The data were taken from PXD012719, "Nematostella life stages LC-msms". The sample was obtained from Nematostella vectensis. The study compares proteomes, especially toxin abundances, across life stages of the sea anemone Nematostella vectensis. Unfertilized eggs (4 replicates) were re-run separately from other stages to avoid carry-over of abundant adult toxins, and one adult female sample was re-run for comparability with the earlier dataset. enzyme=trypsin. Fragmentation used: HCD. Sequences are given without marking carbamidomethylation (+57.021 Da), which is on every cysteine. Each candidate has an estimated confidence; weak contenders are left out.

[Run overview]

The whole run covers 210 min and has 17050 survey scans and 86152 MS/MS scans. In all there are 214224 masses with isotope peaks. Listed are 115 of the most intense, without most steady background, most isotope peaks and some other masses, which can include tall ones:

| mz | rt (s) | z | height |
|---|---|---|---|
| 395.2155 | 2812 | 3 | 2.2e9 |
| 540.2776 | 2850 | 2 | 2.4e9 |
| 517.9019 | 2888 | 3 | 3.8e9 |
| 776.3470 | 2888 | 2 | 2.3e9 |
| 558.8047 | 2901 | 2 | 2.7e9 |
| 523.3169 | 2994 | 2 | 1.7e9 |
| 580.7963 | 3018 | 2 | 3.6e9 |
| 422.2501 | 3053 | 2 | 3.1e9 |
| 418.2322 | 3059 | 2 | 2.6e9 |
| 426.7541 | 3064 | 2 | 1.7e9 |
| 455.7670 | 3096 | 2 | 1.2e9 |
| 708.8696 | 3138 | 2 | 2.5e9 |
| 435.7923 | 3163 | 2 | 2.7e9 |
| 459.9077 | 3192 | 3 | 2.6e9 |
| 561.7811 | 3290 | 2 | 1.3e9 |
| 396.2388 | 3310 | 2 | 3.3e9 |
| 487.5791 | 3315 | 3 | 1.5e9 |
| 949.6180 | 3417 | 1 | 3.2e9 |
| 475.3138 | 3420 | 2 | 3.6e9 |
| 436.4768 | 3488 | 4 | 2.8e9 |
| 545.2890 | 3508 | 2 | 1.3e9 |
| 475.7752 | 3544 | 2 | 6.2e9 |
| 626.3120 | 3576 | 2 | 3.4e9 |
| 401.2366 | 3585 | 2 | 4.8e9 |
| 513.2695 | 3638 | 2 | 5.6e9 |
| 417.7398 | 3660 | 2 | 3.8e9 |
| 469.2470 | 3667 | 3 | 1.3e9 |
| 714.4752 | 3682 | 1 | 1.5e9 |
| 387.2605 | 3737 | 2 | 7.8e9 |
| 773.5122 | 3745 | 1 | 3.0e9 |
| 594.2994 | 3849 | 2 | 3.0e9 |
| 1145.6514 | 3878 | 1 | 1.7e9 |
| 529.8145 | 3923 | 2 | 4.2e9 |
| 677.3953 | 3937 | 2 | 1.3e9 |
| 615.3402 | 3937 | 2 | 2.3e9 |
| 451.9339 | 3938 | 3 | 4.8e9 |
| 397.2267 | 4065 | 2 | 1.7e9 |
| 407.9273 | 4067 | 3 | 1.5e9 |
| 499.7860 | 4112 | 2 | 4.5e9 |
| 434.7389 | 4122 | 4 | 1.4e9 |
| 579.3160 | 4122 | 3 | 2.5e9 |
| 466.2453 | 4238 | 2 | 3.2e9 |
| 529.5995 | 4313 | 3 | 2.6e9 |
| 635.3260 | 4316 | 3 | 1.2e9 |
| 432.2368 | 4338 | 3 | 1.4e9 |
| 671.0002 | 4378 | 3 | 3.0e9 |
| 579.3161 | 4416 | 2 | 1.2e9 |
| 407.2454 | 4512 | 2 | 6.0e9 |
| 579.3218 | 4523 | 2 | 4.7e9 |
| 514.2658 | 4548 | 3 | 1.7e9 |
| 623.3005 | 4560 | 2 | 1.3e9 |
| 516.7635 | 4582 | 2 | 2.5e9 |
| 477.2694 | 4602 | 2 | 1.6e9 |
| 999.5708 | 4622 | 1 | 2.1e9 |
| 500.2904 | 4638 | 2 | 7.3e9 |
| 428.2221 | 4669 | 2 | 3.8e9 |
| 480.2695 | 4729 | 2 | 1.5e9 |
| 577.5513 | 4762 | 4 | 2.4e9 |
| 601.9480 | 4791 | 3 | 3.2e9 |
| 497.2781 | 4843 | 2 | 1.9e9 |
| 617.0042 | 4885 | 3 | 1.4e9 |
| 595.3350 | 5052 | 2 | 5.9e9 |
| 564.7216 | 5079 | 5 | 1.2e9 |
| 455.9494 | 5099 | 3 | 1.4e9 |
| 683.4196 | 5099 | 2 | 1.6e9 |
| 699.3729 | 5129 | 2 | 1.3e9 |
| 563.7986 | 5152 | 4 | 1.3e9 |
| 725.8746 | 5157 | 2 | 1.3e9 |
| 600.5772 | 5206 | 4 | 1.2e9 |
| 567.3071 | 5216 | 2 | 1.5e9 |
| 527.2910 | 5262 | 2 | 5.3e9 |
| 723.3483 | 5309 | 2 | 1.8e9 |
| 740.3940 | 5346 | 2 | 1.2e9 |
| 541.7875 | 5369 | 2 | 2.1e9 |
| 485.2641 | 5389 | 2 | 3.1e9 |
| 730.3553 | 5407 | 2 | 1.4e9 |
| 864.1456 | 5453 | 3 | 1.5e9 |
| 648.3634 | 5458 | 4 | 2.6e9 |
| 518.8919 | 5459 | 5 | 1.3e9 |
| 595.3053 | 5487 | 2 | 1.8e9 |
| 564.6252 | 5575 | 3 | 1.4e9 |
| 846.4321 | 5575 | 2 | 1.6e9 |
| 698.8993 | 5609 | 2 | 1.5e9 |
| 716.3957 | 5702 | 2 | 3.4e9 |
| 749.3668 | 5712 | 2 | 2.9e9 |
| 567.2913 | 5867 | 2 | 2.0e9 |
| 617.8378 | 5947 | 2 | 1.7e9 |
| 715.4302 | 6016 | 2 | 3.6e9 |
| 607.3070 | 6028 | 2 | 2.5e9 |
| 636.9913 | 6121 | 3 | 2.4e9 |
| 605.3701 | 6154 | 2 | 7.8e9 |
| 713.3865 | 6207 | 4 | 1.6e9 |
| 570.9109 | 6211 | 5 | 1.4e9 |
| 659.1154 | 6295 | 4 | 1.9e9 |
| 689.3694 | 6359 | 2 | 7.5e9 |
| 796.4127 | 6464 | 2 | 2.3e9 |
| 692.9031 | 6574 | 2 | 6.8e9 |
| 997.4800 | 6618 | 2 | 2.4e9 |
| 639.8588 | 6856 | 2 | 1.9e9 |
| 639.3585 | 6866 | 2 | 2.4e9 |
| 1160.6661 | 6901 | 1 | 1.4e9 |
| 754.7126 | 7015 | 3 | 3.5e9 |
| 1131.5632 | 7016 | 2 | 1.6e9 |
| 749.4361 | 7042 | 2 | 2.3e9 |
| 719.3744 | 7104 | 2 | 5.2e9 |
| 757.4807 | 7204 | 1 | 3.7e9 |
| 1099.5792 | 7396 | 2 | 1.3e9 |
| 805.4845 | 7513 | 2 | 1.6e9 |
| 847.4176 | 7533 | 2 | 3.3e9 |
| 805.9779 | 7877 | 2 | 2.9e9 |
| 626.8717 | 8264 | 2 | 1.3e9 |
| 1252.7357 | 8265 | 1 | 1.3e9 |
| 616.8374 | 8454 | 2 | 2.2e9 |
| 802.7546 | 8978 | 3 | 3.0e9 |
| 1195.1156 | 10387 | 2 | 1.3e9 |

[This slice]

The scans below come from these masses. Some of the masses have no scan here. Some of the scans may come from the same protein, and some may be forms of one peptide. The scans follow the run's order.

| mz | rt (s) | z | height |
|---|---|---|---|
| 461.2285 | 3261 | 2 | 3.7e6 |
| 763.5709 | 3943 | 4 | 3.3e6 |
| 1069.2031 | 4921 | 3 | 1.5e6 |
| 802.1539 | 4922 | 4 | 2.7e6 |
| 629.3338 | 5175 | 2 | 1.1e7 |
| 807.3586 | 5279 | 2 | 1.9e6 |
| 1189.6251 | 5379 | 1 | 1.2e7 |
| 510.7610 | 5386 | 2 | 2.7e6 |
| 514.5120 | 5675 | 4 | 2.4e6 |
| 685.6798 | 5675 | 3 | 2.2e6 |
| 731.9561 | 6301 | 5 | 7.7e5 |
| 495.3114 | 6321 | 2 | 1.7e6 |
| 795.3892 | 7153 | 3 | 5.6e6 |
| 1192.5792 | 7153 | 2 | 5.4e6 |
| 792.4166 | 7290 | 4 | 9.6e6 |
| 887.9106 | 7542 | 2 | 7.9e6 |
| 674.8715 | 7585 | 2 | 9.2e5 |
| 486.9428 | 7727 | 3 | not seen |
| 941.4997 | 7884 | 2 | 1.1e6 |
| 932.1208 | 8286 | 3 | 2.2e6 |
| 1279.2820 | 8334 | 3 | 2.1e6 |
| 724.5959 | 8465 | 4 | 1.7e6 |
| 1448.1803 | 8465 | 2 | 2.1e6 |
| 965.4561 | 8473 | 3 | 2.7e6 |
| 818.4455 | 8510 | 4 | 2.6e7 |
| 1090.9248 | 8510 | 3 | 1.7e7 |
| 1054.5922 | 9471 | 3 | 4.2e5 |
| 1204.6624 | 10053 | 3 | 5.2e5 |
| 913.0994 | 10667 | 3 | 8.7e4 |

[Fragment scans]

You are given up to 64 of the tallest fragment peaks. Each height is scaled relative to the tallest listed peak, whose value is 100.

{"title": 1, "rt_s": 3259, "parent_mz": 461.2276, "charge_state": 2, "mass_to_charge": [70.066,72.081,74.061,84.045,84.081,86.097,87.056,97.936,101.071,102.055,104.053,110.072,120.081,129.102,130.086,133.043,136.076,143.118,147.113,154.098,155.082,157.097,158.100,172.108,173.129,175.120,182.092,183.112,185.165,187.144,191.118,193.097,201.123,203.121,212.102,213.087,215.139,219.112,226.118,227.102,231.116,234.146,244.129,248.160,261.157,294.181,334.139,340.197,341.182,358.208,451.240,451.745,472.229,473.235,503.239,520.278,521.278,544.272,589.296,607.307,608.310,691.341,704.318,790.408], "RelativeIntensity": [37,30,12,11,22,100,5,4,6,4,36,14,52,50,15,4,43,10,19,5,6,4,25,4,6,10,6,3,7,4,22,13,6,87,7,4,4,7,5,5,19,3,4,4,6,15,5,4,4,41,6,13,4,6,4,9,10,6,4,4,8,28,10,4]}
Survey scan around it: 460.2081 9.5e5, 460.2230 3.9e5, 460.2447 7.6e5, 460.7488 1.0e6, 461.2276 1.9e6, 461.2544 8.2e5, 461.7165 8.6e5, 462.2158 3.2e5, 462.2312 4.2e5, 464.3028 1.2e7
Annotated peaks: {"147.11": "y1 +K", "261.16": "y2 +N", "358.21": "y3 +P", "473.24": "y4 +D", "544.27": "y5 +A", "691.34": "y6 +F", "790.41": "y7 +V", "231.12": "b2 +MV", "129.10": "y1-H2O", "130.09": "y1-NH3", "244.13": "y2-NH3", "340.20": "y3-H2O", "341.18": "y3-NH3", "203.12": "a2", "191.12": "internal FA-CO", "212.10": "internal PN", "213.09": "internal DP", "219.11": "internal FA", "334.14": "internal FAD", "70.07": "Imm-P", "72.08": "Imm-V", "84.08": "Imm-K-NH3", "87.06": "Imm-N", "104.05": "Imm-M", "120.08": "Imm-F"}
First choice: MVFADPNK
Reliability: firm
Alternatives: none

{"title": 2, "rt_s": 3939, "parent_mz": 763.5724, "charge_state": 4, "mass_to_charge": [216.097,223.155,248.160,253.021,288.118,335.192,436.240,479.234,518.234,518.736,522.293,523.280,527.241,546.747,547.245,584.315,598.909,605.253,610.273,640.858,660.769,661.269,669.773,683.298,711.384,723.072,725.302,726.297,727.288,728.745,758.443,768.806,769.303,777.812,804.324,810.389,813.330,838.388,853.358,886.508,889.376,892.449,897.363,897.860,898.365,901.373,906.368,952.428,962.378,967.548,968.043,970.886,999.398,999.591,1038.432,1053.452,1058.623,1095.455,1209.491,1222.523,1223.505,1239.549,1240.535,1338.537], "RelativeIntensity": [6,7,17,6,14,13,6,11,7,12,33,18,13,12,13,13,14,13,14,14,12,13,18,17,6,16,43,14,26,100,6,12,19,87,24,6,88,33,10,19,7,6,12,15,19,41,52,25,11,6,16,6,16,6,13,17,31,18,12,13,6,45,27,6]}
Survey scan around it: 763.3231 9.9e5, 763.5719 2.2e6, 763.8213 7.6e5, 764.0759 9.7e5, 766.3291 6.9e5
Annotated peaks: {"248.16": "y2 +TK", "335.19": "y3 +S", "436.24": "y4 +T", "683.30": "y6 +CS", "901.37": "y8 +SM", "1038.43": "y9 +H", "1095.46": "y10 +G", "1209.49": "y11 +N", "605.25": "y11++", "1338.54": "y12 +E", "669.77": "y12++", "727.29": "y13++ +D", "777.81": "y14++ +T", "813.33": "y15++ +A", "906.37": "y16++ +W", "970.89": "y17++ +E", "999.40": "y18++ +G", "479.23": "b4", "610.27": "b5 +M", "725.30": "b6 +D", "838.39": "b7 +I", "952.43": "b8 +N", "527.24": "b9++ +T", "1239.55": "b11 +GE", "660.77": "y12-H2O++", "768.81": "y14-H2O++", "769.30": "y14-NH3++", "804.32": "y15-H2O++", "897.36": "y16-H2O++", "897.86": "y16-NH3++", "962.38": "y17-NH3++", "518.23": "b9-H2O++", "546.75": "b10-H2O++", "547.25": "b10-NH3++", "1222.52": "b11-NH3", "810.39": "a7", "216.10": "internal NT", "288.12": "internal TGE", "518.74": "b9-H2O++ isotope", "661.27": "y12-H2O++ isotope", "898.37": "y16-NH3++ isotope"}
First choice: VNQHMDINTGEWATDENGHSMCSTSTK isolated at M+1
Reliability: firm
Alternatives: none

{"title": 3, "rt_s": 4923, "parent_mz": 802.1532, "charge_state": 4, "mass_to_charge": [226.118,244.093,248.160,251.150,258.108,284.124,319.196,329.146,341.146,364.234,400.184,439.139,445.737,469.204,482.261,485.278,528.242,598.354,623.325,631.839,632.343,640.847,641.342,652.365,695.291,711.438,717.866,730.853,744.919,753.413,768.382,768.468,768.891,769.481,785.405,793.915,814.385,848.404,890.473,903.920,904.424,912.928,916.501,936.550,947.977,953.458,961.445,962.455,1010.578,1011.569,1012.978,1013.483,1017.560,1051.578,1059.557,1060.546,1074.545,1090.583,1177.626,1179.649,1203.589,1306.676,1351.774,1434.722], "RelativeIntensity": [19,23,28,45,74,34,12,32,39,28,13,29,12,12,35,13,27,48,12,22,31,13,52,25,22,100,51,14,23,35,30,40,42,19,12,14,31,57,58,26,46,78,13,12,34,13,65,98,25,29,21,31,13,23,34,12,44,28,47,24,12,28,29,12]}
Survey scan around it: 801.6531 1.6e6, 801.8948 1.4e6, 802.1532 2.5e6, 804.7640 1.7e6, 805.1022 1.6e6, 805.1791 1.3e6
Annotated peaks: {"248.16": "y2 +TK", "319.20": "y3 +A", "482.26": "y4 +Y", "652.37": "y6 +GI", "753.41": "y7 +T", "890.47": "y8 +H", "445.74": "y8++", "1090.58": "y10 +SI", "1177.63": "y11 +S", "1306.68": "y12 +E", "1434.72": "y14 +GA", "717.87": "y14++", "768.38": "y15++ +T", "848.40": "y16++ +C", "912.93": "y17++ +E", "962.46": "y18++ +V", "1012.98": "y19++ +T", "485.28": "b4", "598.35": "b5 +L", "711.44": "b6 +L", "768.47": "b7 +G", "936.55": "b9 +PA", "1051.58": "b10 +D", "1179.65": "b11 +Q", "640.85": "b12++ +T", "903.92": "y17-H2O++", "904.42": "y17-NH3++", "953.46": "y18-H2O++", "631.84": "b12-H2O++", "632.34": "b12-NH3++", "226.12": "internal GPA", "244.09": "internal DQ", "251.15": "internal IH", "258.11": "internal QE", "284.12": "internal PAD", "341.15": "internal GPAD", "1013.48": "y19++ isotope"}
First choice: KVQELLGPADQTVECTGAESSIHTGIYATK isolated at M+2
Reliability: firm
Alternatives: none

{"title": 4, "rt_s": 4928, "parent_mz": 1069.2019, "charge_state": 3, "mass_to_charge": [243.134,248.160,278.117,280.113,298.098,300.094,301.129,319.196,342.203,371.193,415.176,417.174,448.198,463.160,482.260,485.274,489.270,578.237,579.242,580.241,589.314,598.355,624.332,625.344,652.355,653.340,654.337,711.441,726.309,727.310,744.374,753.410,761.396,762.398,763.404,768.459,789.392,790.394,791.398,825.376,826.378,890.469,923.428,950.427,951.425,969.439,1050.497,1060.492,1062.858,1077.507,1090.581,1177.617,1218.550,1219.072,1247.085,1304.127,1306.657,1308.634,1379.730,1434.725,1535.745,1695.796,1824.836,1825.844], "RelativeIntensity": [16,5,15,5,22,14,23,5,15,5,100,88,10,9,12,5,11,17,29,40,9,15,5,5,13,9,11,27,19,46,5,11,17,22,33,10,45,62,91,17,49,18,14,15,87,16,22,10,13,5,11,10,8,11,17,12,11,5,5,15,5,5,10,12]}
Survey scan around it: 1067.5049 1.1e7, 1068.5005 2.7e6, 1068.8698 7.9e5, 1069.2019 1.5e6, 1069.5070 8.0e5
Annotated peaks: {"248.16": "y2 +TK", "319.20": "y3 +A", "482.26": "y4 +Y", "753.41": "y7 +TGI", "890.47": "y8 +H", "1090.58": "y10 +SI", "1177.62": "y11 +S", "589.31": "y11++", "1306.66": "y12 +E", "1434.73": "y14 +GA", "1535.75": "y15 +T", "1695.80": "y16 +C", "1824.84": "y17 +E", "1247.09": "y24++", "485.27": "b4", "598.36": "b5 +L", "711.44": "b6 +L", "768.46": "b7 +G", "1062.86": "precursor-NH3+++", "1825.84": "y17 isotope"}
First choice: KVQELLGPADQTVECTGAESSIHTGIYATK isolated at M+2
Reliability: firm
Alternatives: none

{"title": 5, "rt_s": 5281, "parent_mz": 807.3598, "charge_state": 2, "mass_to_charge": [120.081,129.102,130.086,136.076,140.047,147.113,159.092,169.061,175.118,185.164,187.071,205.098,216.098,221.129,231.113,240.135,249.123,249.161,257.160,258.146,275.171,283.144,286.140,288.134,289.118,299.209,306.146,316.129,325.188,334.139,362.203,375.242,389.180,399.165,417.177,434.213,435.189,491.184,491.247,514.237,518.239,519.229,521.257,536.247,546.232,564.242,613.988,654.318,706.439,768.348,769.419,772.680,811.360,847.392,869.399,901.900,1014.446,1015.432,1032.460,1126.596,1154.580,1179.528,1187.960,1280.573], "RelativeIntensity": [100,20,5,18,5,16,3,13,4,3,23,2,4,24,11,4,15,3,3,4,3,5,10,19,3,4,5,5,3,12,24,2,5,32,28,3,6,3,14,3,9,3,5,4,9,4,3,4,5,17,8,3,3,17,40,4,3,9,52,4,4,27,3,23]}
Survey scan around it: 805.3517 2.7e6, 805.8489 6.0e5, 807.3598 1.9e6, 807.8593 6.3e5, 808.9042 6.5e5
Annotated peaks: {"147.11": "y1 +K", "275.17": "y2 +Q", "362.20": "y3 +S", "491.25": "y4 +E", "768.35": "y6 +NY", "869.40": "y7 +T", "1032.46": "y8 +Y", "1179.53": "y9 +F", "1280.57": "y10 +T", "187.07": "b2 +EG", "334.14": "b3 +F", "435.19": "b4 +T", "129.10": "y1-H2O", "130.09": "y1-NH3", "257.16": "y2-H2O", "258.15": "y2-NH3", "1014.45": "y8-H2O", "1015.43": "y8-NH3", "169.06": "b2-H2O", "316.13": "b3-H2O", "417.18": "b4-H2O", "564.24": "b5-H2O", "306.15": "a3", "205.10": "internal GF", "216.10": "internal TN", "221.13": "internal FT-CO", "231.11": "internal FT-H2O", "249.12": "internal FT", "120.08": "Imm-F", "136.08": "Imm-Y"}
First choice: EGFTFYTNYESQK
Reliability: firm
Alternatives: none

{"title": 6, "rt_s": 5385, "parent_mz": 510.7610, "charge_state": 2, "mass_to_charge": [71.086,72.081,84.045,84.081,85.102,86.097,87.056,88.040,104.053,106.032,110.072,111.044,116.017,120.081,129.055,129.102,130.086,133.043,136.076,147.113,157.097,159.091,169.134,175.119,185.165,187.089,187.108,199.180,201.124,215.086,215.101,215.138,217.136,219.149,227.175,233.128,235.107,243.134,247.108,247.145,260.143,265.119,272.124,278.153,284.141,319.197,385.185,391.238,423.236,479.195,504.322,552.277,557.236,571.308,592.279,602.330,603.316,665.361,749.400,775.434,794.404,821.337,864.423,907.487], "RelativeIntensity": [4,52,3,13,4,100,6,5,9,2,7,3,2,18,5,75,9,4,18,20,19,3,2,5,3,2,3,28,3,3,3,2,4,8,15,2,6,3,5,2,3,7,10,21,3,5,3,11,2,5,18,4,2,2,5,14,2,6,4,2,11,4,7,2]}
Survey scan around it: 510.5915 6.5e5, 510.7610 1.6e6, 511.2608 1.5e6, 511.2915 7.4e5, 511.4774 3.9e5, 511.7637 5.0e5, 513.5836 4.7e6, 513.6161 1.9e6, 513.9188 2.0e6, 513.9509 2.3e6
Annotated peaks: {"147.11": "y1 +K", "319.20": "y3 +TA", "602.33": "y5 +PW", "749.40": "y6 +F", "864.42": "y7 +D", "157.10": "b2 +GV", "272.12": "b3 +D", "130.09": "y1-NH3", "201.12": "y2-NH3", "129.10": "a2", "385.19": "internal PWT", "72.08": "Imm-V", "84.08": "Imm-K-NH3", "88.04": "Imm-D", "120.08": "Imm-F", "159.09": "Imm-W"}
First choice: GVDFPWTAK
Reliability: firm
Alternatives: none

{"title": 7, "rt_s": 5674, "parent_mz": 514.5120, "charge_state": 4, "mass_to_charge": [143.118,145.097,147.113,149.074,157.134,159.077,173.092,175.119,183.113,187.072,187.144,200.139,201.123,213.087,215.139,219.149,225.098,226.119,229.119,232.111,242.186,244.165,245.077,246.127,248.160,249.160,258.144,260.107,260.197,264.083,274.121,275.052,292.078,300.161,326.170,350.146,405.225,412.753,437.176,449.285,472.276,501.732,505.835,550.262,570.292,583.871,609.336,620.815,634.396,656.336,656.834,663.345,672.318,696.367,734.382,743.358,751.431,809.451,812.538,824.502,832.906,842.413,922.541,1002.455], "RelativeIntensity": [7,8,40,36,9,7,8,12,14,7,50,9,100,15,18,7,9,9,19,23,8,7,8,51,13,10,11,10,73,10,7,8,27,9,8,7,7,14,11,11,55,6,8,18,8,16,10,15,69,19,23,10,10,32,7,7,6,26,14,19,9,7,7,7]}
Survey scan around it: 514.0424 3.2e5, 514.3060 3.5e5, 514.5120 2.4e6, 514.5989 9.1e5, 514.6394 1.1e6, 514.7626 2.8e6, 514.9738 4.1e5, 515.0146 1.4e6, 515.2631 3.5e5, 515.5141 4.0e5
Annotated peaks: {"147.11": "y1 +K", "260.20": "y2 +I", "472.28": "y4 +PD", "609.34": "y5 +H", "696.37": "y6 +S", "809.45": "y7 +L", "405.23": "y7++", "922.54": "y8 +L", "292.08": "b2 +MC", "242.19": "y2-H2O", "264.08": "a2", "326.17": "internal PDI", "350.15": "internal HPD", "437.18": "internal SHPD"}
First choice: MCVAKDELDALLSHPDIK
Reliability: good
Alternatives: none

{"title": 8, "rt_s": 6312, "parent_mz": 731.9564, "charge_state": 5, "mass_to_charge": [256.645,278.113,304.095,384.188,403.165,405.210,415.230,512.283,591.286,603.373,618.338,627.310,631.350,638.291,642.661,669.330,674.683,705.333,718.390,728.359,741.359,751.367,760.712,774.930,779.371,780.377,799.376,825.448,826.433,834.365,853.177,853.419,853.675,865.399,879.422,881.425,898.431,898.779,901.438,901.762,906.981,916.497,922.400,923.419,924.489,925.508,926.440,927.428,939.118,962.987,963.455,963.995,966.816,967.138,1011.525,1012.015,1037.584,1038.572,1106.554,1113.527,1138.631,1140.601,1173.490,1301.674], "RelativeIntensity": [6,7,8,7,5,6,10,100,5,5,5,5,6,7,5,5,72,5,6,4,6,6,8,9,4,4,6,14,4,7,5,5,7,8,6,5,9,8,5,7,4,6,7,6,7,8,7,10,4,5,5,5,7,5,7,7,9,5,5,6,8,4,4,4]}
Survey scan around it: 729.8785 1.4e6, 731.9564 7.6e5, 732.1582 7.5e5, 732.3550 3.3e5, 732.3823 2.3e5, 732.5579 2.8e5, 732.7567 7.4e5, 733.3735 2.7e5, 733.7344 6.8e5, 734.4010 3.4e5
Annotated peaks: {"415.23": "y4", "512.28": "y5 +P", "256.65": "y5++", "627.31": "y6 +D", "741.36": "y7 +N", "718.39": "y14++", "774.93": "y15++ +I", "825.45": "y16++ +T", "906.98": "y17++ +Y", "964.00": "y18++ +N", "304.10": "b3 +DMG", "403.17": "b4 +V", "1173.49": "b10", "865.40": "b15++", "922.40": "b16++ +N", "1113.53": "b30+++", "1011.53": "y19-H2O++", "1012.02": "y19-NH3++", "728.36": "precursor-H2O^5"}
First choice: DMGVMEHMIEKEEGINYTIVRPAGLTNDPPNGK
Reliability: good
Alternatives: none

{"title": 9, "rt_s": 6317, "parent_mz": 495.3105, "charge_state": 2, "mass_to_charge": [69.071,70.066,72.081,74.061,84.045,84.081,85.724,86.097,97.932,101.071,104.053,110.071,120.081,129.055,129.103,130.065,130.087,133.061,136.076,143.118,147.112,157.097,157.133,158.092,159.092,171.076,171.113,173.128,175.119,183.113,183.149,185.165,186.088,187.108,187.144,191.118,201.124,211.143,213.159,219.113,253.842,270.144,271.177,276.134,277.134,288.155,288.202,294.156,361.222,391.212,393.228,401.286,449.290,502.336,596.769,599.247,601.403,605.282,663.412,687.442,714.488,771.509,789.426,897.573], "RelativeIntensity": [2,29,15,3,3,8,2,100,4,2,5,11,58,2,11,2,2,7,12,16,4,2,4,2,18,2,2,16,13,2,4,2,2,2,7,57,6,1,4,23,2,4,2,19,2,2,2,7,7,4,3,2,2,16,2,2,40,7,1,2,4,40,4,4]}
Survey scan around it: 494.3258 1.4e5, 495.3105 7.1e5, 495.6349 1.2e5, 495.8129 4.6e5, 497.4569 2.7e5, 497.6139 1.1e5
Annotated peaks: {"175.12": "y1 +R", "288.20": "y2 +L", "401.29": "y3 +L", "502.34": "y4 +T", "601.40": "y5 +V", "714.49": "y6 +I", "771.51": "y7 +G", "219.11": "b2 +AF", "276.13": "b3 +G", "158.09": "y1-NH3", "271.18": "y2-NH3", "191.12": "a2", "143.12": "internal GI-CO", "171.11": "internal GI", "173.13": "internal VT-CO", "183.11": "internal VT-H2O", "185.17": "internal IV-CO", "201.12": "internal VT", "213.16": "internal IV", "72.08": "Imm-V", "74.06": "Imm-T", "86.10": "Imm-L/I", "120.08": "Imm-F"}
First choice: AFGIVTLLR
Reliability: firm
Alternatives: none

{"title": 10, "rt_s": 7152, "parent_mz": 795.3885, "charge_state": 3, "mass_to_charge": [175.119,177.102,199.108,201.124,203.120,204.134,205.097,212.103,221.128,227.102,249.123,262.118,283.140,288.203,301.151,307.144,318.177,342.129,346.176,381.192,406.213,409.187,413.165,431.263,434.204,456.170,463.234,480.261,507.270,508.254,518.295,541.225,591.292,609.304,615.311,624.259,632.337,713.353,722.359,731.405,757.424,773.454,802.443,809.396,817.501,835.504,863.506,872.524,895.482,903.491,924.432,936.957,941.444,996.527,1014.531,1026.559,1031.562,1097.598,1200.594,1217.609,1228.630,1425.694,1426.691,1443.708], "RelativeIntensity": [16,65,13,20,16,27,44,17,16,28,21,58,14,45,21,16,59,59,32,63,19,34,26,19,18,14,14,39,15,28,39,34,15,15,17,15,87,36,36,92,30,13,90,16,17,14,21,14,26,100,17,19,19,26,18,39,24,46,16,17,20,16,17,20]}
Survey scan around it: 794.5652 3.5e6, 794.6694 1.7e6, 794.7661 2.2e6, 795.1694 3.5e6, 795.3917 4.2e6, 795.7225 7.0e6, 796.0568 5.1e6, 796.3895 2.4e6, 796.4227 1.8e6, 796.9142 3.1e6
Annotated peaks: {"204.13": "y2 +GK", "318.18": "y3 +N", "431.26": "y4 +L", "518.30": "y5 +S", "632.34": "y6 +N", "731.41": "y7 +V", "802.44": "y8 +A", "903.49": "y9 +T", "1217.61": "y12 +DAQ", "1443.71": "y14 +PE", "722.36": "y14++", "205.10": "b2 +GF", "262.12": "b3 +G", "409.19": "b4 +F", "508.25": "b5 +V", "609.30": "b6 +T", "941.44": "b9 +FAN", "301.15": "y3-NH3", "615.31": "y6-NH3", "1014.53": "y10-NH3", "507.27": "y10-H2O++", "1200.59": "y12-NH3", "1425.69": "y14-H2O", "1426.69": "y14-NH3", "713.35": "y14-H2O++", "591.29": "b6-H2O", "809.40": "b8-H2O", "924.43": "b9-NH3", "177.10": "a2", "381.19": "a4", "480.26": "a5", "199.11": "internal PE-CO", "201.12": "internal VT", "212.10": "internal NP", "221.13": "internal TF-CO", "227.10": "internal PE", "249.12": "internal TF", "283.14": "internal ANP", "342.13": "internal PED", "413.17": "internal PEDA", "434.20": "internal TFAN", "456.17": "internal NPED", "541.23": "internal PEDAQ"}
First choice: GFGFVTFANPEDAQTAVNSLNGK
Reliability: firm
Alternatives: none

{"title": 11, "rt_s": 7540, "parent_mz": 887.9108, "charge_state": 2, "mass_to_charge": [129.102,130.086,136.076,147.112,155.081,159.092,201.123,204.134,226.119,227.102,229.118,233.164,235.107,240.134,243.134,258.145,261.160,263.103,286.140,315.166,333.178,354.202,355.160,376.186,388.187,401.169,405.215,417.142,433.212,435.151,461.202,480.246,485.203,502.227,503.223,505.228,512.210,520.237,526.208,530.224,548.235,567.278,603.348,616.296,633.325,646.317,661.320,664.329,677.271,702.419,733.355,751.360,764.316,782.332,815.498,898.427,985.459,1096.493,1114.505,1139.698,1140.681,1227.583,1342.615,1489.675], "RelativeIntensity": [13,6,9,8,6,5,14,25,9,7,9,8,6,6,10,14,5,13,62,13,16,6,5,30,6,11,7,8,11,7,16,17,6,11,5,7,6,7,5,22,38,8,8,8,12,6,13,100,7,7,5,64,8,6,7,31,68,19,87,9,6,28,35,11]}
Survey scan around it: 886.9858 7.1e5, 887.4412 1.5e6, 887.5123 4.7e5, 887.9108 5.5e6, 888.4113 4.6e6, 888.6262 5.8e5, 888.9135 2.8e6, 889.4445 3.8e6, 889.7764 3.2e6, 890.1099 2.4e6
Annotated peaks: {"147.11": "y1 +K", "204.13": "y2 +G", "333.18": "y3 +E", "480.25": "y4 +F", "567.28": "y5 +S", "664.33": "y6 +P", "751.36": "y7 +S", "898.43": "y8 +F", "985.46": "y9 +S", "1114.51": "y10 +E", "1227.58": "y11 +I", "1342.62": "y12 +D", "1489.68": "y13 +F", "286.14": "b3 +GDI", "433.21": "b4 +F", "548.24": "b5 +D", "661.32": "b6 +I", "129.10": "y1-H2O", "130.09": "y1-NH3", "315.17": "y3-H2O", "646.32": "y6-H2O", "733.36": "y7-H2O", "1096.49": "y10-H2O", "530.22": "b5-H2O", "258.15": "a3", "405.22": "a4", "520.24": "a5", "633.33": "a6", "201.12": "internal DI-CO", "229.12": "internal DI", "233.16": "internal IF-CO", "235.11": "internal SF", "243.13": "internal IE", "261.16": "internal IF", "263.10": "internal FD", "376.19": "internal DIF", "461.20": "internal PSFE", "505.23": "internal FDIE"}
First choice: GDIFDIESFSPSFEGK
Reliability: firm
Alternatives: none

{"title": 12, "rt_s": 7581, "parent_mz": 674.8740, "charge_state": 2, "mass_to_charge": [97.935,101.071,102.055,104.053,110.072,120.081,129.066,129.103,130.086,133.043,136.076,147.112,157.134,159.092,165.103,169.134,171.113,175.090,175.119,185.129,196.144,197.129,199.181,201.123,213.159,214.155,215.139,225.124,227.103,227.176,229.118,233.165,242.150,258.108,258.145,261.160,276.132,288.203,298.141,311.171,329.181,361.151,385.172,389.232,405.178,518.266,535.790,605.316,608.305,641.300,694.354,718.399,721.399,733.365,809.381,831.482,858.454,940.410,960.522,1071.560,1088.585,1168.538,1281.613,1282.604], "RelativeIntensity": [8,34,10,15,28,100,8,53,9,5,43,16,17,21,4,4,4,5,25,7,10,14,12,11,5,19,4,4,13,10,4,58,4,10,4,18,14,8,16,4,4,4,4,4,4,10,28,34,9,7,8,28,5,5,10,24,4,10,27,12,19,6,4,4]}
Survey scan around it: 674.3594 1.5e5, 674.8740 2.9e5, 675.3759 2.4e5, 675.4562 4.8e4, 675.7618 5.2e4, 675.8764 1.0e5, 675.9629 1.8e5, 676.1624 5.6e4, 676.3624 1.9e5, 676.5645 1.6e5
Annotated peaks: {"147.11": "y1 +K", "605.32": "y5", "718.40": "y6 +L", "831.48": "y7 +L", "1088.59": "y9 +QE", "261.16": "b2 +LF", "518.27": "b4 +QE", "129.10": "y1-H2O", "130.09": "y1-NH3", "258.15": "y2-H2O", "1071.56": "y9-NH3", "535.79": "y9-H2O++", "233.17": "a2", "199.18": "internal LL-CO", "201.12": "internal LS", "227.18": "internal LL", "258.11": "internal QE", "276.13": "internal FQ", "405.18": "internal FQE", "101.07": "Imm-Q", "102.06": "Imm-E", "120.08": "Imm-F"}
First choice: LFQELLSELEK
Reliability: firm
Alternatives: none

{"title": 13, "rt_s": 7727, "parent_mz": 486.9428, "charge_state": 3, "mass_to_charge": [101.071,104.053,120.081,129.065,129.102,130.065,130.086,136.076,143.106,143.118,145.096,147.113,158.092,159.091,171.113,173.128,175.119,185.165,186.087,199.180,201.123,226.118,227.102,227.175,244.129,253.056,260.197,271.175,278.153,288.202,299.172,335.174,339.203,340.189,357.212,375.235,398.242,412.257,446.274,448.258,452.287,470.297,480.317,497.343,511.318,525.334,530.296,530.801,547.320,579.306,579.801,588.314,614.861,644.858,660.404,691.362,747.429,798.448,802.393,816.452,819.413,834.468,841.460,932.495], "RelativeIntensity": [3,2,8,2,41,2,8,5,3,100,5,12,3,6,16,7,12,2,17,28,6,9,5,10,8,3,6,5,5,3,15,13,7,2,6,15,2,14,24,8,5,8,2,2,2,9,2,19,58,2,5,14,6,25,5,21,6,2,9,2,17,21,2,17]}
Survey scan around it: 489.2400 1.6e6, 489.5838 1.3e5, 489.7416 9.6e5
Annotated peaks: {"147.11": "y1 +K", "278.15": "y2 +M", "335.17": "y3 +G", "448.26": "y4 +L", "691.36": "y6 +GW", "819.41": "y7 +Q", "932.50": "y8 +L", "530.80": "y9++ +K", "588.31": "y10++ +D", "644.86": "y11++ +L", "171.11": "b2 +GL", "129.10": "y1-H2O", "130.09": "y1-NH3", "802.39": "y7-NH3", "579.31": "y10-H2O++", "579.80": "y10-NH3++", "143.12": "a2", "158.09": "internal QG-CO", "186.09": "internal QG", "199.18": "internal LL-CO", "227.18": "internal LL", "244.13": "internal DK", "299.17": "internal LQG", "357.21": "internal LDK", "470.30": "internal LLDK", "101.07": "Imm-Q", "104.05": "Imm-M", "159.09": "Imm-W"}
First choice: GLLDKLQGWLGMK
Reliability: firm
Alternatives: none

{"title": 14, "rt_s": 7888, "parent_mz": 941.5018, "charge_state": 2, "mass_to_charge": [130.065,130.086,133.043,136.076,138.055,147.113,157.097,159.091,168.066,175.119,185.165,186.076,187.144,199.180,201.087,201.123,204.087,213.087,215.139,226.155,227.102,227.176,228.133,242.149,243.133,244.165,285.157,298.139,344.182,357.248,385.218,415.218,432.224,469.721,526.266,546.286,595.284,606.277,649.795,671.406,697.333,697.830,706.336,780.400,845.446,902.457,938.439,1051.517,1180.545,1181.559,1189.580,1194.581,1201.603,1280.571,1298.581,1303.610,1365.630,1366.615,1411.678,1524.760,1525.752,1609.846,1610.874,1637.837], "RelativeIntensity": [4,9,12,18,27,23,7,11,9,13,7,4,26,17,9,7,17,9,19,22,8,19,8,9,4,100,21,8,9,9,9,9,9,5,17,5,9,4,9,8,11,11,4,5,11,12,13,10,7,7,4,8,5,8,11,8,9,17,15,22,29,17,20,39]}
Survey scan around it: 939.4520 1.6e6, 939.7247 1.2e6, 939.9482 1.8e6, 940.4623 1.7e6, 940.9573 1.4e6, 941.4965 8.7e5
Annotated peaks: {"147.11": "y1 +K", "244.17": "y2 +P", "357.25": "y3 +I", "385.22": "b3 +RID", "938.44": "b7", "469.72": "b7++", "1051.52": "b8 +L", "526.27": "b8++", "606.28": "b9++ +C", "1298.58": "b10 +S", "649.80": "b10++", "1411.68": "b11 +L", "706.34": "b11++", "1524.76": "b12 +L", "1637.84": "b13 +I", "130.09": "y1-NH3", "226.16": "y2-H2O", "1280.57": "b10-H2O", "697.33": "b11-H2O++", "697.83": "b11-NH3++", "1609.85": "a13", "199.18": "internal LL-CO", "201.12": "internal SL", "227.18": "internal LL", "133.04": "Imm-C(cam)", "136.08": "Imm-Y", "1525.75": "b12 isotope"}
First choice: RIDYENFLCSLLIPK isolated at M+1
Reliability: firm
Alternatives: none

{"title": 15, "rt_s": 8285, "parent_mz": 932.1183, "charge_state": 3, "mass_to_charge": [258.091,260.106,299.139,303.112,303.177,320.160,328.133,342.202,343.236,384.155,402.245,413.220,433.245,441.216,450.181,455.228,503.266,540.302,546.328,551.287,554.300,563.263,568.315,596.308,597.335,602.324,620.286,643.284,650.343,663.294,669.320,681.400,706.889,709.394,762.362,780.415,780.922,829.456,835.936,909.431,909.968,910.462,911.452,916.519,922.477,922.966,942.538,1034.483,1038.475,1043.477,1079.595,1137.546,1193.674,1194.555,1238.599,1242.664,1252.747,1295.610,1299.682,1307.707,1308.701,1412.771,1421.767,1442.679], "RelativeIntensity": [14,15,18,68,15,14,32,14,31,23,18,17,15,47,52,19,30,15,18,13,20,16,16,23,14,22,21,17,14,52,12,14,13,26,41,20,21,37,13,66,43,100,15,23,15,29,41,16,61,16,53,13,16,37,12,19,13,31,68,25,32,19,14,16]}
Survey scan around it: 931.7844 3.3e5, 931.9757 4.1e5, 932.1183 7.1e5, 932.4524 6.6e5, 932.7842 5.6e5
Annotated peaks: {"343.24": "y3 +PVK", "503.27": "y4 +C", "663.29": "y5 +C", "762.36": "y6 +V", "909.43": "y7 +F", "1038.48": "y8 +E", "1137.55": "y9 +V", "1194.56": "y10 +G", "1295.61": "y11 +T", "1442.68": "y12 +F", "1043.48": "y18++", "384.16": "b3 +YYG", "596.31": "b5 +VL", "709.39": "b6 +L", "1034.48": "y18-H2O++", "299.14": "a2", "568.32": "a5", "681.40": "a6", "320.16": "internal YGV", "433.25": "internal YGVL"}
First choice: YYGVLLPCN(+0.98)TGLFTGVEFVCCPVK
Reliability: tentative
Alternatives: YYGVLLPCNTGLFTGVEFVCCPVK isolated at M+1 [tentative]
The 1 Da shift has two readings: isotope or deamidation.

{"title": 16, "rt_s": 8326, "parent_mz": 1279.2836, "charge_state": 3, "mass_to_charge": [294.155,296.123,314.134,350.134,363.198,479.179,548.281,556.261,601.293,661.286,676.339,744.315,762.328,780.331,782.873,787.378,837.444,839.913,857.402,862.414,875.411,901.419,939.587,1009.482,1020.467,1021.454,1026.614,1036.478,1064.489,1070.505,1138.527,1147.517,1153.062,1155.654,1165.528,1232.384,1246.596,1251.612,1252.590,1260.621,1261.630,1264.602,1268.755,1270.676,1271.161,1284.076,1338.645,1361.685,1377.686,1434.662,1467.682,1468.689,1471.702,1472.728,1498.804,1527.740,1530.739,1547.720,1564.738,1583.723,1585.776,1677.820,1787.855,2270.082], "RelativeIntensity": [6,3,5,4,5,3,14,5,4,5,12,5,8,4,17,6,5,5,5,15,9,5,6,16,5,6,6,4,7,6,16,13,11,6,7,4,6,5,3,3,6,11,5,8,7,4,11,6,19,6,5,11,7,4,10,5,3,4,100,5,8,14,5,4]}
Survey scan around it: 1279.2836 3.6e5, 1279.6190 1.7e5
Annotated peaks: {"363.20": "y3 +TSR", "548.28": "y5 +GQ", "676.34": "y6 +Q", "862.41": "y7 +W", "1009.48": "y8 +F", "1138.53": "y9 +E", "1251.61": "y10 +I", "1338.65": "y11 +S", "1467.68": "y12 +E", "1564.74": "y13 +P", "782.87": "y13++", "1677.82": "y14 +I", "1252.59": "y21++", "1527.74": "y26++", "350.13": "b3 +YAD", "479.18": "b4 +E", "780.33": "b7 +SIT", "2270.08": "b20", "1547.72": "y13-NH3", "661.29": "b6-H2O", "762.33": "b7-H2O", "875.41": "b8-H2O", "1020.47": "b18-H2O++", "1070.51": "b19-NH3++", "296.12": "internal PES-H2O", "314.13": "internal PES", "556.26": "internal PESIE", "601.29": "internal PKPDY", "787.38": "internal PKPDYW", "1468.69": "y12 isotope"}
First choice: YADESITIPKPDYWGGYTVIPESIEFWQGQTSR isolated at M+2
Reliability: good
Alternatives: none

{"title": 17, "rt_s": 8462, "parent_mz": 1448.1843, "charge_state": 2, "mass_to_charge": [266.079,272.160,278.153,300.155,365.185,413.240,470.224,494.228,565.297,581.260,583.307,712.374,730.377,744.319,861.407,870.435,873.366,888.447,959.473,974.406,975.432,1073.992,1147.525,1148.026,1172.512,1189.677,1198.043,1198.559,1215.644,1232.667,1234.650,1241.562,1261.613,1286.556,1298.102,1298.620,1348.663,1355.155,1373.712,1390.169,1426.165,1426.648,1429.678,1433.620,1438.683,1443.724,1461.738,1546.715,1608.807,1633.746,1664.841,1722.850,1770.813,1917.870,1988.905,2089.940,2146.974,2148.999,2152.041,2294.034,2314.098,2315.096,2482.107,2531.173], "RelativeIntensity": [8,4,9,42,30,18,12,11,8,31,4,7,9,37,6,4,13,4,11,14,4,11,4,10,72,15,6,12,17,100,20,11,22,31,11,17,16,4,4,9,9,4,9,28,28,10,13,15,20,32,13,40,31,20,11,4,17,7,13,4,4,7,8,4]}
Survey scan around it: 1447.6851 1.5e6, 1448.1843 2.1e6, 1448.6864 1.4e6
Annotated peaks: {"278.15": "y2 +MK", "365.19": "y3 +S", "494.23": "y4 +E", "581.26": "y5 +S", "744.32": "y6 +Y", "873.37": "y7 +E", "974.41": "y8 +T", "1172.51": "y10 +PT", "1286.56": "y11 +N", "1433.62": "y12 +F", "1546.72": "y13 +I", "1633.75": "y14 +S", "1770.81": "y15 +H", "1917.87": "y16 +F", "1988.91": "y17 +A", "2089.94": "y18 +T", "2146.97": "y19 +G", "1073.99": "y19++", "2294.03": "y20 +F", "1147.53": "y20++", "1198.04": "y21++ +T", "2482.11": "y22 +S", "1241.56": "y22++", "1298.10": "y23++ +L", "1390.17": "y25++ +AI", "300.16": "b3 +DAI", "413.24": "b4 +L", "1261.61": "b12", "1348.66": "b13 +S", "1461.74": "b14 +I", "1608.81": "b15 +F", "1722.85": "b16 +N", "2314.10": "b21", "583.31": "b6-H2O", "730.38": "b7-H2O", "888.45": "b9-H2O", "1443.72": "b14-H2O", "272.16": "a3", "1438.68": "precursor-H2O++", "1148.03": "y20++ isotope", "2315.10": "b21 isotope"}
First choice: DAILSTFGTAFHSIFNPTTEYSESMK isolated at M+1
Reliability: firm
Alternatives: none

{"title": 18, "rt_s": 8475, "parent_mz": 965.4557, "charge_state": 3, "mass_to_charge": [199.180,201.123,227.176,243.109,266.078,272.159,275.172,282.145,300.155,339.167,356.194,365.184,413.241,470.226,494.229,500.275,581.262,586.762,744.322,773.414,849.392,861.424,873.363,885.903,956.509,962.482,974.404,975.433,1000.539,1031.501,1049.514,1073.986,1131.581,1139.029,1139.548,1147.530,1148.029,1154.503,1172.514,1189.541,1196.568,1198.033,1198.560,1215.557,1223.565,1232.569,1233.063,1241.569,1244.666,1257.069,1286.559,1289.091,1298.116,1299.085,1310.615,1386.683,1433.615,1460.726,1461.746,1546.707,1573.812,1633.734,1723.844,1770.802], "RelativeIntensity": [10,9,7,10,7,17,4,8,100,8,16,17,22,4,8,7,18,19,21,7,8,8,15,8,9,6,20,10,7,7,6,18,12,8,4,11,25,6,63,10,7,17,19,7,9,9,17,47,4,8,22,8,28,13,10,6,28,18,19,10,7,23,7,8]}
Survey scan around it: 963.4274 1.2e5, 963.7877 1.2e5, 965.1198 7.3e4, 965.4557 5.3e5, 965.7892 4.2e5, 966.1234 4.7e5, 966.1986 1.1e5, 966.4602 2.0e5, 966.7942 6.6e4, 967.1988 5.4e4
Annotated peaks: {"365.18": "y3 +SMK", "494.23": "y4 +E", "581.26": "y5 +S", "744.32": "y6 +Y", "873.36": "y7 +E", "974.40": "y8 +T", "1172.51": "y10 +PT", "586.76": "y10++", "1286.56": "y11 +N", "1433.62": "y12 +F", "1546.71": "y13 +I", "1633.73": "y14 +S", "1770.80": "y15 +H", "885.90": "y15++", "1073.99": "y19++", "1147.53": "y20++ +F", "1198.03": "y21++ +T", "1241.57": "y22++ +S", "1298.12": "y23++ +L", "300.16": "b3 +DAI", "413.24": "b4 +L", "500.28": "b5 +S", "1461.75": "b14", "1154.50": "y10-H2O", "1139.03": "y20-NH3++", "1189.54": "y21-NH3++", "1232.57": "y22-H2O++", "1233.06": "y22-NH3++", "1289.09": "y23-H2O++", "282.15": "b3-H2O", "1257.07": "b23-NH3++", "272.16": "a3", "199.18": "internal IL-CO", "201.12": "internal LS", "227.18": "internal IL", "1148.03": "y20++ isotope"}
First choice: DAILSTFGTAFHSIFNPTTEYSESMK
Reliability: firm
Alternatives: none

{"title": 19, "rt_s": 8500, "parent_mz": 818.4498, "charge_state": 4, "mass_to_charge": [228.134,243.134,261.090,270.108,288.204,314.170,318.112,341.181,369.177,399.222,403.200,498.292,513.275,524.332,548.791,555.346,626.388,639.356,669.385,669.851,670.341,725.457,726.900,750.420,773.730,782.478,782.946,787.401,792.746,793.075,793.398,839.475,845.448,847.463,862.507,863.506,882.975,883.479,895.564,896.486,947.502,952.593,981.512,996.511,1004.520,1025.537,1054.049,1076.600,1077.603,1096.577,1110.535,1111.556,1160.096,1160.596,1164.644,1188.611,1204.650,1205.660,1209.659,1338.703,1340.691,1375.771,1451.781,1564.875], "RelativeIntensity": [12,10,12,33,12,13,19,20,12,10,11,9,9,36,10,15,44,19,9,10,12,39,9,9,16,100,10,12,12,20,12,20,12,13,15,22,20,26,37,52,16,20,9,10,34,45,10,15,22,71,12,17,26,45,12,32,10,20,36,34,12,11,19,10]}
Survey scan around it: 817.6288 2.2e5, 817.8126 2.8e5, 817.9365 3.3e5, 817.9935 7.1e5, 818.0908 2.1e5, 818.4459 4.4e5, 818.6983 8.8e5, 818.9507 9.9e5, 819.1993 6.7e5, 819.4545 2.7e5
Annotated peaks: {"288.20": "y2 +IR", "524.33": "y4 +HV", "639.36": "y5 +D", "839.48": "y7 +SL", "896.49": "y8 +G", "1025.54": "y9 +E", "513.28": "y9++", "1096.58": "y10 +A", "548.79": "y10++", "1209.66": "y11 +I", "1338.70": "y12 +E", "669.85": "y12++", "1451.78": "y13 +L", "1564.88": "y14 +L", "782.95": "y14++", "847.46": "y15++ +E", "882.98": "y16++ +A", "947.50": "y17++ +E", "1004.52": "y18++ +N", "1054.05": "y19++ +V", "1111.56": "y20++ +D", "1160.10": "y21++ +P", "773.73": "y21+++", "1188.61": "y22++ +G", "792.75": "y22+++", "555.35": "b5", "626.39": "b6 +A", "725.46": "b7 +V", "782.48": "b8 +G", "895.56": "b9 +I", "952.59": "b10 +G", "845.45": "b17-NH3++", "228.13": "internal AVG", "243.13": "internal EL", "270.11": "internal GPD", "314.17": "internal VDV", "369.18": "internal GPDV", "399.22": "internal DVIA", "793.08": "y22+++ isotope", "883.48": "y16++ isotope", "1160.60": "y21++ isotope"}
First choice: KVDVIAVGIGPDVNEAELLEIAEGSLDHVIR
Reliability: fair
Alternatives: none

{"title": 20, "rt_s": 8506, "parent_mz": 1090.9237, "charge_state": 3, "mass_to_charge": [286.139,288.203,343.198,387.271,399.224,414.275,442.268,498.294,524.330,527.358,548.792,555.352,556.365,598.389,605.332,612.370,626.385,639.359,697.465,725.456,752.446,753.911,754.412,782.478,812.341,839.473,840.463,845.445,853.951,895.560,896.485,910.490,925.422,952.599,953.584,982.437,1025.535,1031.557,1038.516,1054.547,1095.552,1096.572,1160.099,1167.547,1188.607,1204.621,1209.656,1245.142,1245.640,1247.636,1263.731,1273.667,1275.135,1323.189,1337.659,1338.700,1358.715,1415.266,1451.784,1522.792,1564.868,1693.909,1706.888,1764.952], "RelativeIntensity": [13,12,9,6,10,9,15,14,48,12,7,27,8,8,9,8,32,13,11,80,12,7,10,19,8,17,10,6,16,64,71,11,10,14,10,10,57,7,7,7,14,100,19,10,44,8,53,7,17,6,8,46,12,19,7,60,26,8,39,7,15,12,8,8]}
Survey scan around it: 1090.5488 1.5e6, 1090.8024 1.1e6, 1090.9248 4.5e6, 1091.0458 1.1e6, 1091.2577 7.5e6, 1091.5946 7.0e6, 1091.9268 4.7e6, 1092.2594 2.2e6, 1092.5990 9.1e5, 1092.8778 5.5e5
Annotated peaks: {"288.20": "y2 +IR", "387.27": "y3 +V", "524.33": "y4 +H", "639.36": "y5 +D", "752.45": "y6 +L", "839.47": "y7 +S", "896.49": "y8 +G", "1025.54": "y9 +E", "1096.57": "y10 +A", "548.79": "y10++", "1209.66": "y11 +I", "605.33": "y11++", "1338.70": "y12 +E", "1451.78": "y13 +L", "1564.87": "y14 +L", "1693.91": "y15 +E", "1764.95": "y16 +A", "1160.10": "y21++", "1188.61": "y22++ +G", "1245.14": "y23++ +I", "1273.67": "y24++ +G", "1323.19": "y25++ +V", "1358.72": "y26++ +A", "1415.27": "y27++ +I", "343.20": "b3 +KVD", "442.27": "b4 +V", "555.35": "b5 +I", "626.39": "b6 +A", "725.46": "b7 +V", "782.48": "b8 +G", "895.56": "b9 +I", "1263.73": "b13", "753.91": "b15++ +NE", "1706.89": "b17 +AE", "853.95": "b17++", "910.49": "b18++ +L", "1031.56": "b20++ +LE", "845.45": "b17-NH3++", "527.36": "a5", "598.39": "a6", "697.47": "a7", "399.22": "internal DVIA", "754.41": "b15++ isotope", "1245.64": "y23++ isotope"}
First choice: KVDVIAVGIGPDVNEAELLEIAEGSLDHVIR
Reliability: fair
Alternatives: none

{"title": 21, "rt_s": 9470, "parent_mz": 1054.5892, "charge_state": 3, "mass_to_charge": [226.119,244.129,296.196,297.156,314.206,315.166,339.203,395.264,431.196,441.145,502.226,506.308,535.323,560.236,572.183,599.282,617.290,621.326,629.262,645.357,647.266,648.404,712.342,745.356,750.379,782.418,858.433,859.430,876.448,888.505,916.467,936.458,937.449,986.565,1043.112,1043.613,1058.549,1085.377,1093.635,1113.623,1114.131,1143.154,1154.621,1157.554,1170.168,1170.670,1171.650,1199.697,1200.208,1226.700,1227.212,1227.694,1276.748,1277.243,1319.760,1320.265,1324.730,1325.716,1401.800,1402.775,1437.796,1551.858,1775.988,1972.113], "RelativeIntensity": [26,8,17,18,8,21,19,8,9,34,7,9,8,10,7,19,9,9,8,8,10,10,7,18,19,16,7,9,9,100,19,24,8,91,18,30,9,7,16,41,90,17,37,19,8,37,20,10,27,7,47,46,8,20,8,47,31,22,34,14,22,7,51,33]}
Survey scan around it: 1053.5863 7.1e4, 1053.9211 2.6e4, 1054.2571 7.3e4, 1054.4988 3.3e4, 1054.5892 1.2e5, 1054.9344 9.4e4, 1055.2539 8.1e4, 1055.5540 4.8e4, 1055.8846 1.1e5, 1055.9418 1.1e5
Annotated peaks: {"645.36": "y6", "782.42": "y7 +H", "1154.62": "y11", "1324.73": "y13 +GL", "1437.80": "y14 +L", "1775.99": "y17 +PQI", "888.51": "y17++", "1972.11": "y19 +PV", "986.57": "y19++", "1043.11": "y20++ +I", "1093.64": "y21++ +T", "1143.15": "y22++ +V", "1199.70": "y23++ +I", "315.17": "b3 +QSV", "876.45": "b8", "297.16": "b3-H2O", "560.24": "b5-NH3", "647.27": "b6-NH3", "745.36": "b7-H2O", "858.43": "b8-H2O", "859.43": "b8-NH3", "1058.55": "b10-H2O", "1171.65": "b11-H2O", "226.12": "internal PQ", "296.20": "internal IVT-H2O", "314.21": "internal IVT", "339.20": "internal PQI", "535.32": "internal PVPQI", "648.40": "internal PVPQIL", "1043.61": "y20++ isotope", "1200.21": "y23++ isotope"}
First choice: QSVFDSVIVTIPVPQILGLTGTIHDLAQAK isolated at M+1
Reliability: good
Alternatives: none

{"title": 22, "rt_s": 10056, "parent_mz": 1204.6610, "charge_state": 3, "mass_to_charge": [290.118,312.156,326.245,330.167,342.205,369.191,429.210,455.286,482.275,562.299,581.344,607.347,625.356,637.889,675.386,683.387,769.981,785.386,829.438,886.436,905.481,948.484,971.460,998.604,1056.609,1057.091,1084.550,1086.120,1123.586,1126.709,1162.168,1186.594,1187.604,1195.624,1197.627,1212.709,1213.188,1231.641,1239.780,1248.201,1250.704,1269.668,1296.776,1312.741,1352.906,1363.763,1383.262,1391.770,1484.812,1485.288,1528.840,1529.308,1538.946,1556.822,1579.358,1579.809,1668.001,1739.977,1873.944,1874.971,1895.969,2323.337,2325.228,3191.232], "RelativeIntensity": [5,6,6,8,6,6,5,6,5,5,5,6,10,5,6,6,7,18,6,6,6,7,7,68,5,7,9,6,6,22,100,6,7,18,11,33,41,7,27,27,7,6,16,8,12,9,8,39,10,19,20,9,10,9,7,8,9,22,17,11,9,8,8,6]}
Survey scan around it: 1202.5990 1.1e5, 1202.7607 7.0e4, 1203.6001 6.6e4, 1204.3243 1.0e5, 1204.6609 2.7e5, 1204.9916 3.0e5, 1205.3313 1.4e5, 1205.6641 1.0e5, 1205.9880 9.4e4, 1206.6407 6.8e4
Annotated peaks: {"562.30": "y5", "675.39": "y6 +L", "998.60": "y9 +PLL", "1126.71": "y10 +K", "1239.78": "y11 +I", "1538.95": "y13 +WI", "769.98": "y13++", "1668.00": "y14 +E", "1056.61": "y18++", "2323.34": "y21 +PGG", "1162.17": "y21++", "1212.71": "y22++ +T", "1248.20": "y23++ +A", "1312.74": "y24++ +E", "1391.77": "y26++ +GT", "1484.81": "y27++ +W", "326.25": "b3 +LIV", "455.29": "b4 +E", "829.44": "b7 +TSW", "1187.60": "b11", "1383.26": "y26-NH3++", "625.36": "b6-H2O", "312.16": "internal VET-H2O", "330.17": "internal VET", "342.21": "internal IVE"}
First choice: LIVETSWGTEATPGGPFSLEWIIKPLLLNGMLK isolated at M+1
Reliability: firm
Alternatives: none

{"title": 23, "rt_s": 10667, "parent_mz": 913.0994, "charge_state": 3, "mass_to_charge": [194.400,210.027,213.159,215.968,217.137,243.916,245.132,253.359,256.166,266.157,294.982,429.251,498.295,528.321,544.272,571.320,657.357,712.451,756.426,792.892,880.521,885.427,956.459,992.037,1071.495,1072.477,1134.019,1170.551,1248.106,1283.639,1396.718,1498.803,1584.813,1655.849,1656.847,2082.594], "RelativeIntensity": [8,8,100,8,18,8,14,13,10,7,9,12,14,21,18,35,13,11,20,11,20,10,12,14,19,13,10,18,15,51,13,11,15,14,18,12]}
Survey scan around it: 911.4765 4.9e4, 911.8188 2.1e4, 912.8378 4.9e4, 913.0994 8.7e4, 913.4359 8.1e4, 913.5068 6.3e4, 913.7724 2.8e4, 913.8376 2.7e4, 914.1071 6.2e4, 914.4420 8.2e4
Annotated peaks: no ion series assigned
First choice: no confident match

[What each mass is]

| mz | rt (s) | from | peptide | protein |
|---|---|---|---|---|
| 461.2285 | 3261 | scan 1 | MVFADPNK | RRM domain-containing protein (A7SMA7) |
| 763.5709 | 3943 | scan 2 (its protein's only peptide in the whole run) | VNQHMDINTGEWATDENGHSMCSTSTK isolated at M+1 | Uncharacterized protein (A7RTM2) (rests on one peptide) |
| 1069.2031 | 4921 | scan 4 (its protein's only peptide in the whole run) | KVQELLGPADQTVECTGAESSIHTGIYATK isolated at M+2 | Sorbitol dehydrogenase (A7SU04) (rests on one peptide) |
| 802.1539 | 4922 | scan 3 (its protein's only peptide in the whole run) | KVQELLGPADQTVECTGAESSIHTGIYATK isolated at M+2 | Sorbitol dehydrogenase (A7SU04) (rests on one peptide) |
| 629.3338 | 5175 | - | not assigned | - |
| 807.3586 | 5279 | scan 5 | EGFTFYTNYESQK | pyridoxal 5'-phosphate synthase (A7RG83) |
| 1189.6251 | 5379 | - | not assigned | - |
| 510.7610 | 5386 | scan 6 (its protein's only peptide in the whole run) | GVDFPWTAK | Amine oxidase domain-containing protein (A7SGJ0) (rests on one peptide) |
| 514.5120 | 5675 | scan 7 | MCVAKDELDALLSHPDIK | ADP-ribosylation factor-like protein 6 (A7SR08) |
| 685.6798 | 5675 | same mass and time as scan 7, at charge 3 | MCVAKDELDALLSHPDIK | ADP-ribosylation factor-like protein 6 (A7SR08) |
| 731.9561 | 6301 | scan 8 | DMGVMEHMIEKEEGINYTIVRPAGLTNDPPNGK | NAD(P)-binding domain-containing protein (A7SUR8) |
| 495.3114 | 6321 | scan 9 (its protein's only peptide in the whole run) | AFGIVTLLR | NADH dehydrogenase (ubiquinone) complex I, assembly factor 6 (A7SLG0) (rests on one peptide) |
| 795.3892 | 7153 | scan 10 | GFGFVTFANPEDAQTAVNSLNGK | RRM domain-containing protein (A7SMA7) |
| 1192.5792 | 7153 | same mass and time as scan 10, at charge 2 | GFGFVTFANPEDAQTAVNSLNGK | RRM domain-containing protein (A7SMA7) |
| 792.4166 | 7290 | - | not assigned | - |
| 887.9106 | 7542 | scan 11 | GDIFDIESFSPSFEGK | NAD(P)-binding domain-containing protein (A7SUR8) |
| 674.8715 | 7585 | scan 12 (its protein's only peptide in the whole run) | LFQELLSELEK | NADP-dependent oxidoreductase domain-containing protein (A7T149) (rests on one peptide) |
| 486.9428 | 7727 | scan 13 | GLLDKLQGWLGMK | ADP-ribosylation factor-like protein 6 (A7SR08) |
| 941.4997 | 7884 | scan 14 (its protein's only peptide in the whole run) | RIDYENFLCSLLIPK isolated at M+1 | NADH dehydrogenase (ubiquinone) complex I, assembly factor 6 (A7SLG0) (rests on one peptide) |
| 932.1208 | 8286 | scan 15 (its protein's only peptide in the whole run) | YYGVLLPCN(+0.98)TGLFTGVEFVCCPVK (uncertain) | Uncharacterized protein (A7RTM2) (rests on one peptide) |
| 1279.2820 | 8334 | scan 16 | YADESITIPKPDYWGGYTVIPESIEFWQGQTSR isolated at M+2 | pyridoxal 5'-phosphate synthase (A7RG83) |
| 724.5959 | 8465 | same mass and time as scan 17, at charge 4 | DAILSTFGTAFHSIFNPTTEYSESMK isolated at M+1 | NAD(P)-binding domain-containing protein (A7SUR8) |
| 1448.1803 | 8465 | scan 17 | DAILSTFGTAFHSIFNPTTEYSESMK isolated at M+1 | NAD(P)-binding domain-containing protein (A7SUR8) |
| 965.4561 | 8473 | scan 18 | DAILSTFGTAFHSIFNPTTEYSESMK | NAD(P)-binding domain-containing protein (A7SUR8) |
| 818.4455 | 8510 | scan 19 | KVDVIAVGIGPDVNEAELLEIAEGSLDHVIR (uncertain) | - |
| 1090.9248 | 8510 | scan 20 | KVDVIAVGIGPDVNEAELLEIAEGSLDHVIR (uncertain) | - |
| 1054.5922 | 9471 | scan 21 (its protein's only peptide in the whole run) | QSVFDSVIVTIPVPQILGLTGTIHDLAQAK isolated at M+1 | Amine oxidase domain-containing protein (A7SGJ0) (rests on one peptide) |
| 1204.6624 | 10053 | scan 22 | LIVETSWGTEATPGGPFSLEWIIKPLLLNGMLK isolated at M+1 | NAD(P)-binding domain-containing protein (A7SUR8) |
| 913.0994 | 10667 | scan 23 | not assigned | - |

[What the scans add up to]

- Scans 1 and 10: 2 peptides of RRM domain-containing protein (NEMVEDRAFT_v1g246171, A7SMA7). These scans cover residues 6-13 and 62-84 of its 239 residues.
- Scans 2 and 15: 2 peptides of Uncharacterized protein (NEMVEDRAFT_v1g181774, A7RTM2). These scans cover residues 41-67 and 166-189 of its 576 residues.
- Scans 5 and 16: 2 peptides of pyridoxal 5'-phosphate synthase (NEMVEDRAFT_v1g80869, A7RG83). These scans cover residues 67-79 and 157-189 of its 224 residues.
- Scans 6 and 21: 2 peptides of Amine oxidase domain-containing protein (NEMVEDRAFT_v1g211951, A7SGJ0). These scans cover residues 152-181 and 206-214 of its 341 residues.
- Scans 7 and 13: 2 peptides of ADP-ribosylation factor-like protein 6 (NEMVEDRAFT_v1g216064, A7SR08). These scans cover residues 2-14 and 102-119 of its 184 residues.
- Scans 8, 11, 17, 18 and 22: 4 peptides of NAD(P)-binding domain-containing protein (NEMVEDRAFT_v1g217783, A7SUR8). These scans cover residues 56-97 and 111-176 of its 226 residues.
- Scans 9 and 14: 2 peptides of NADH dehydrogenase (ubiquinone) complex I, assembly factor 6 (NEMVEDRAFT_v1g122732, A7SLG0). These scans cover residues 21-35 and 166-174 of its 289 residues.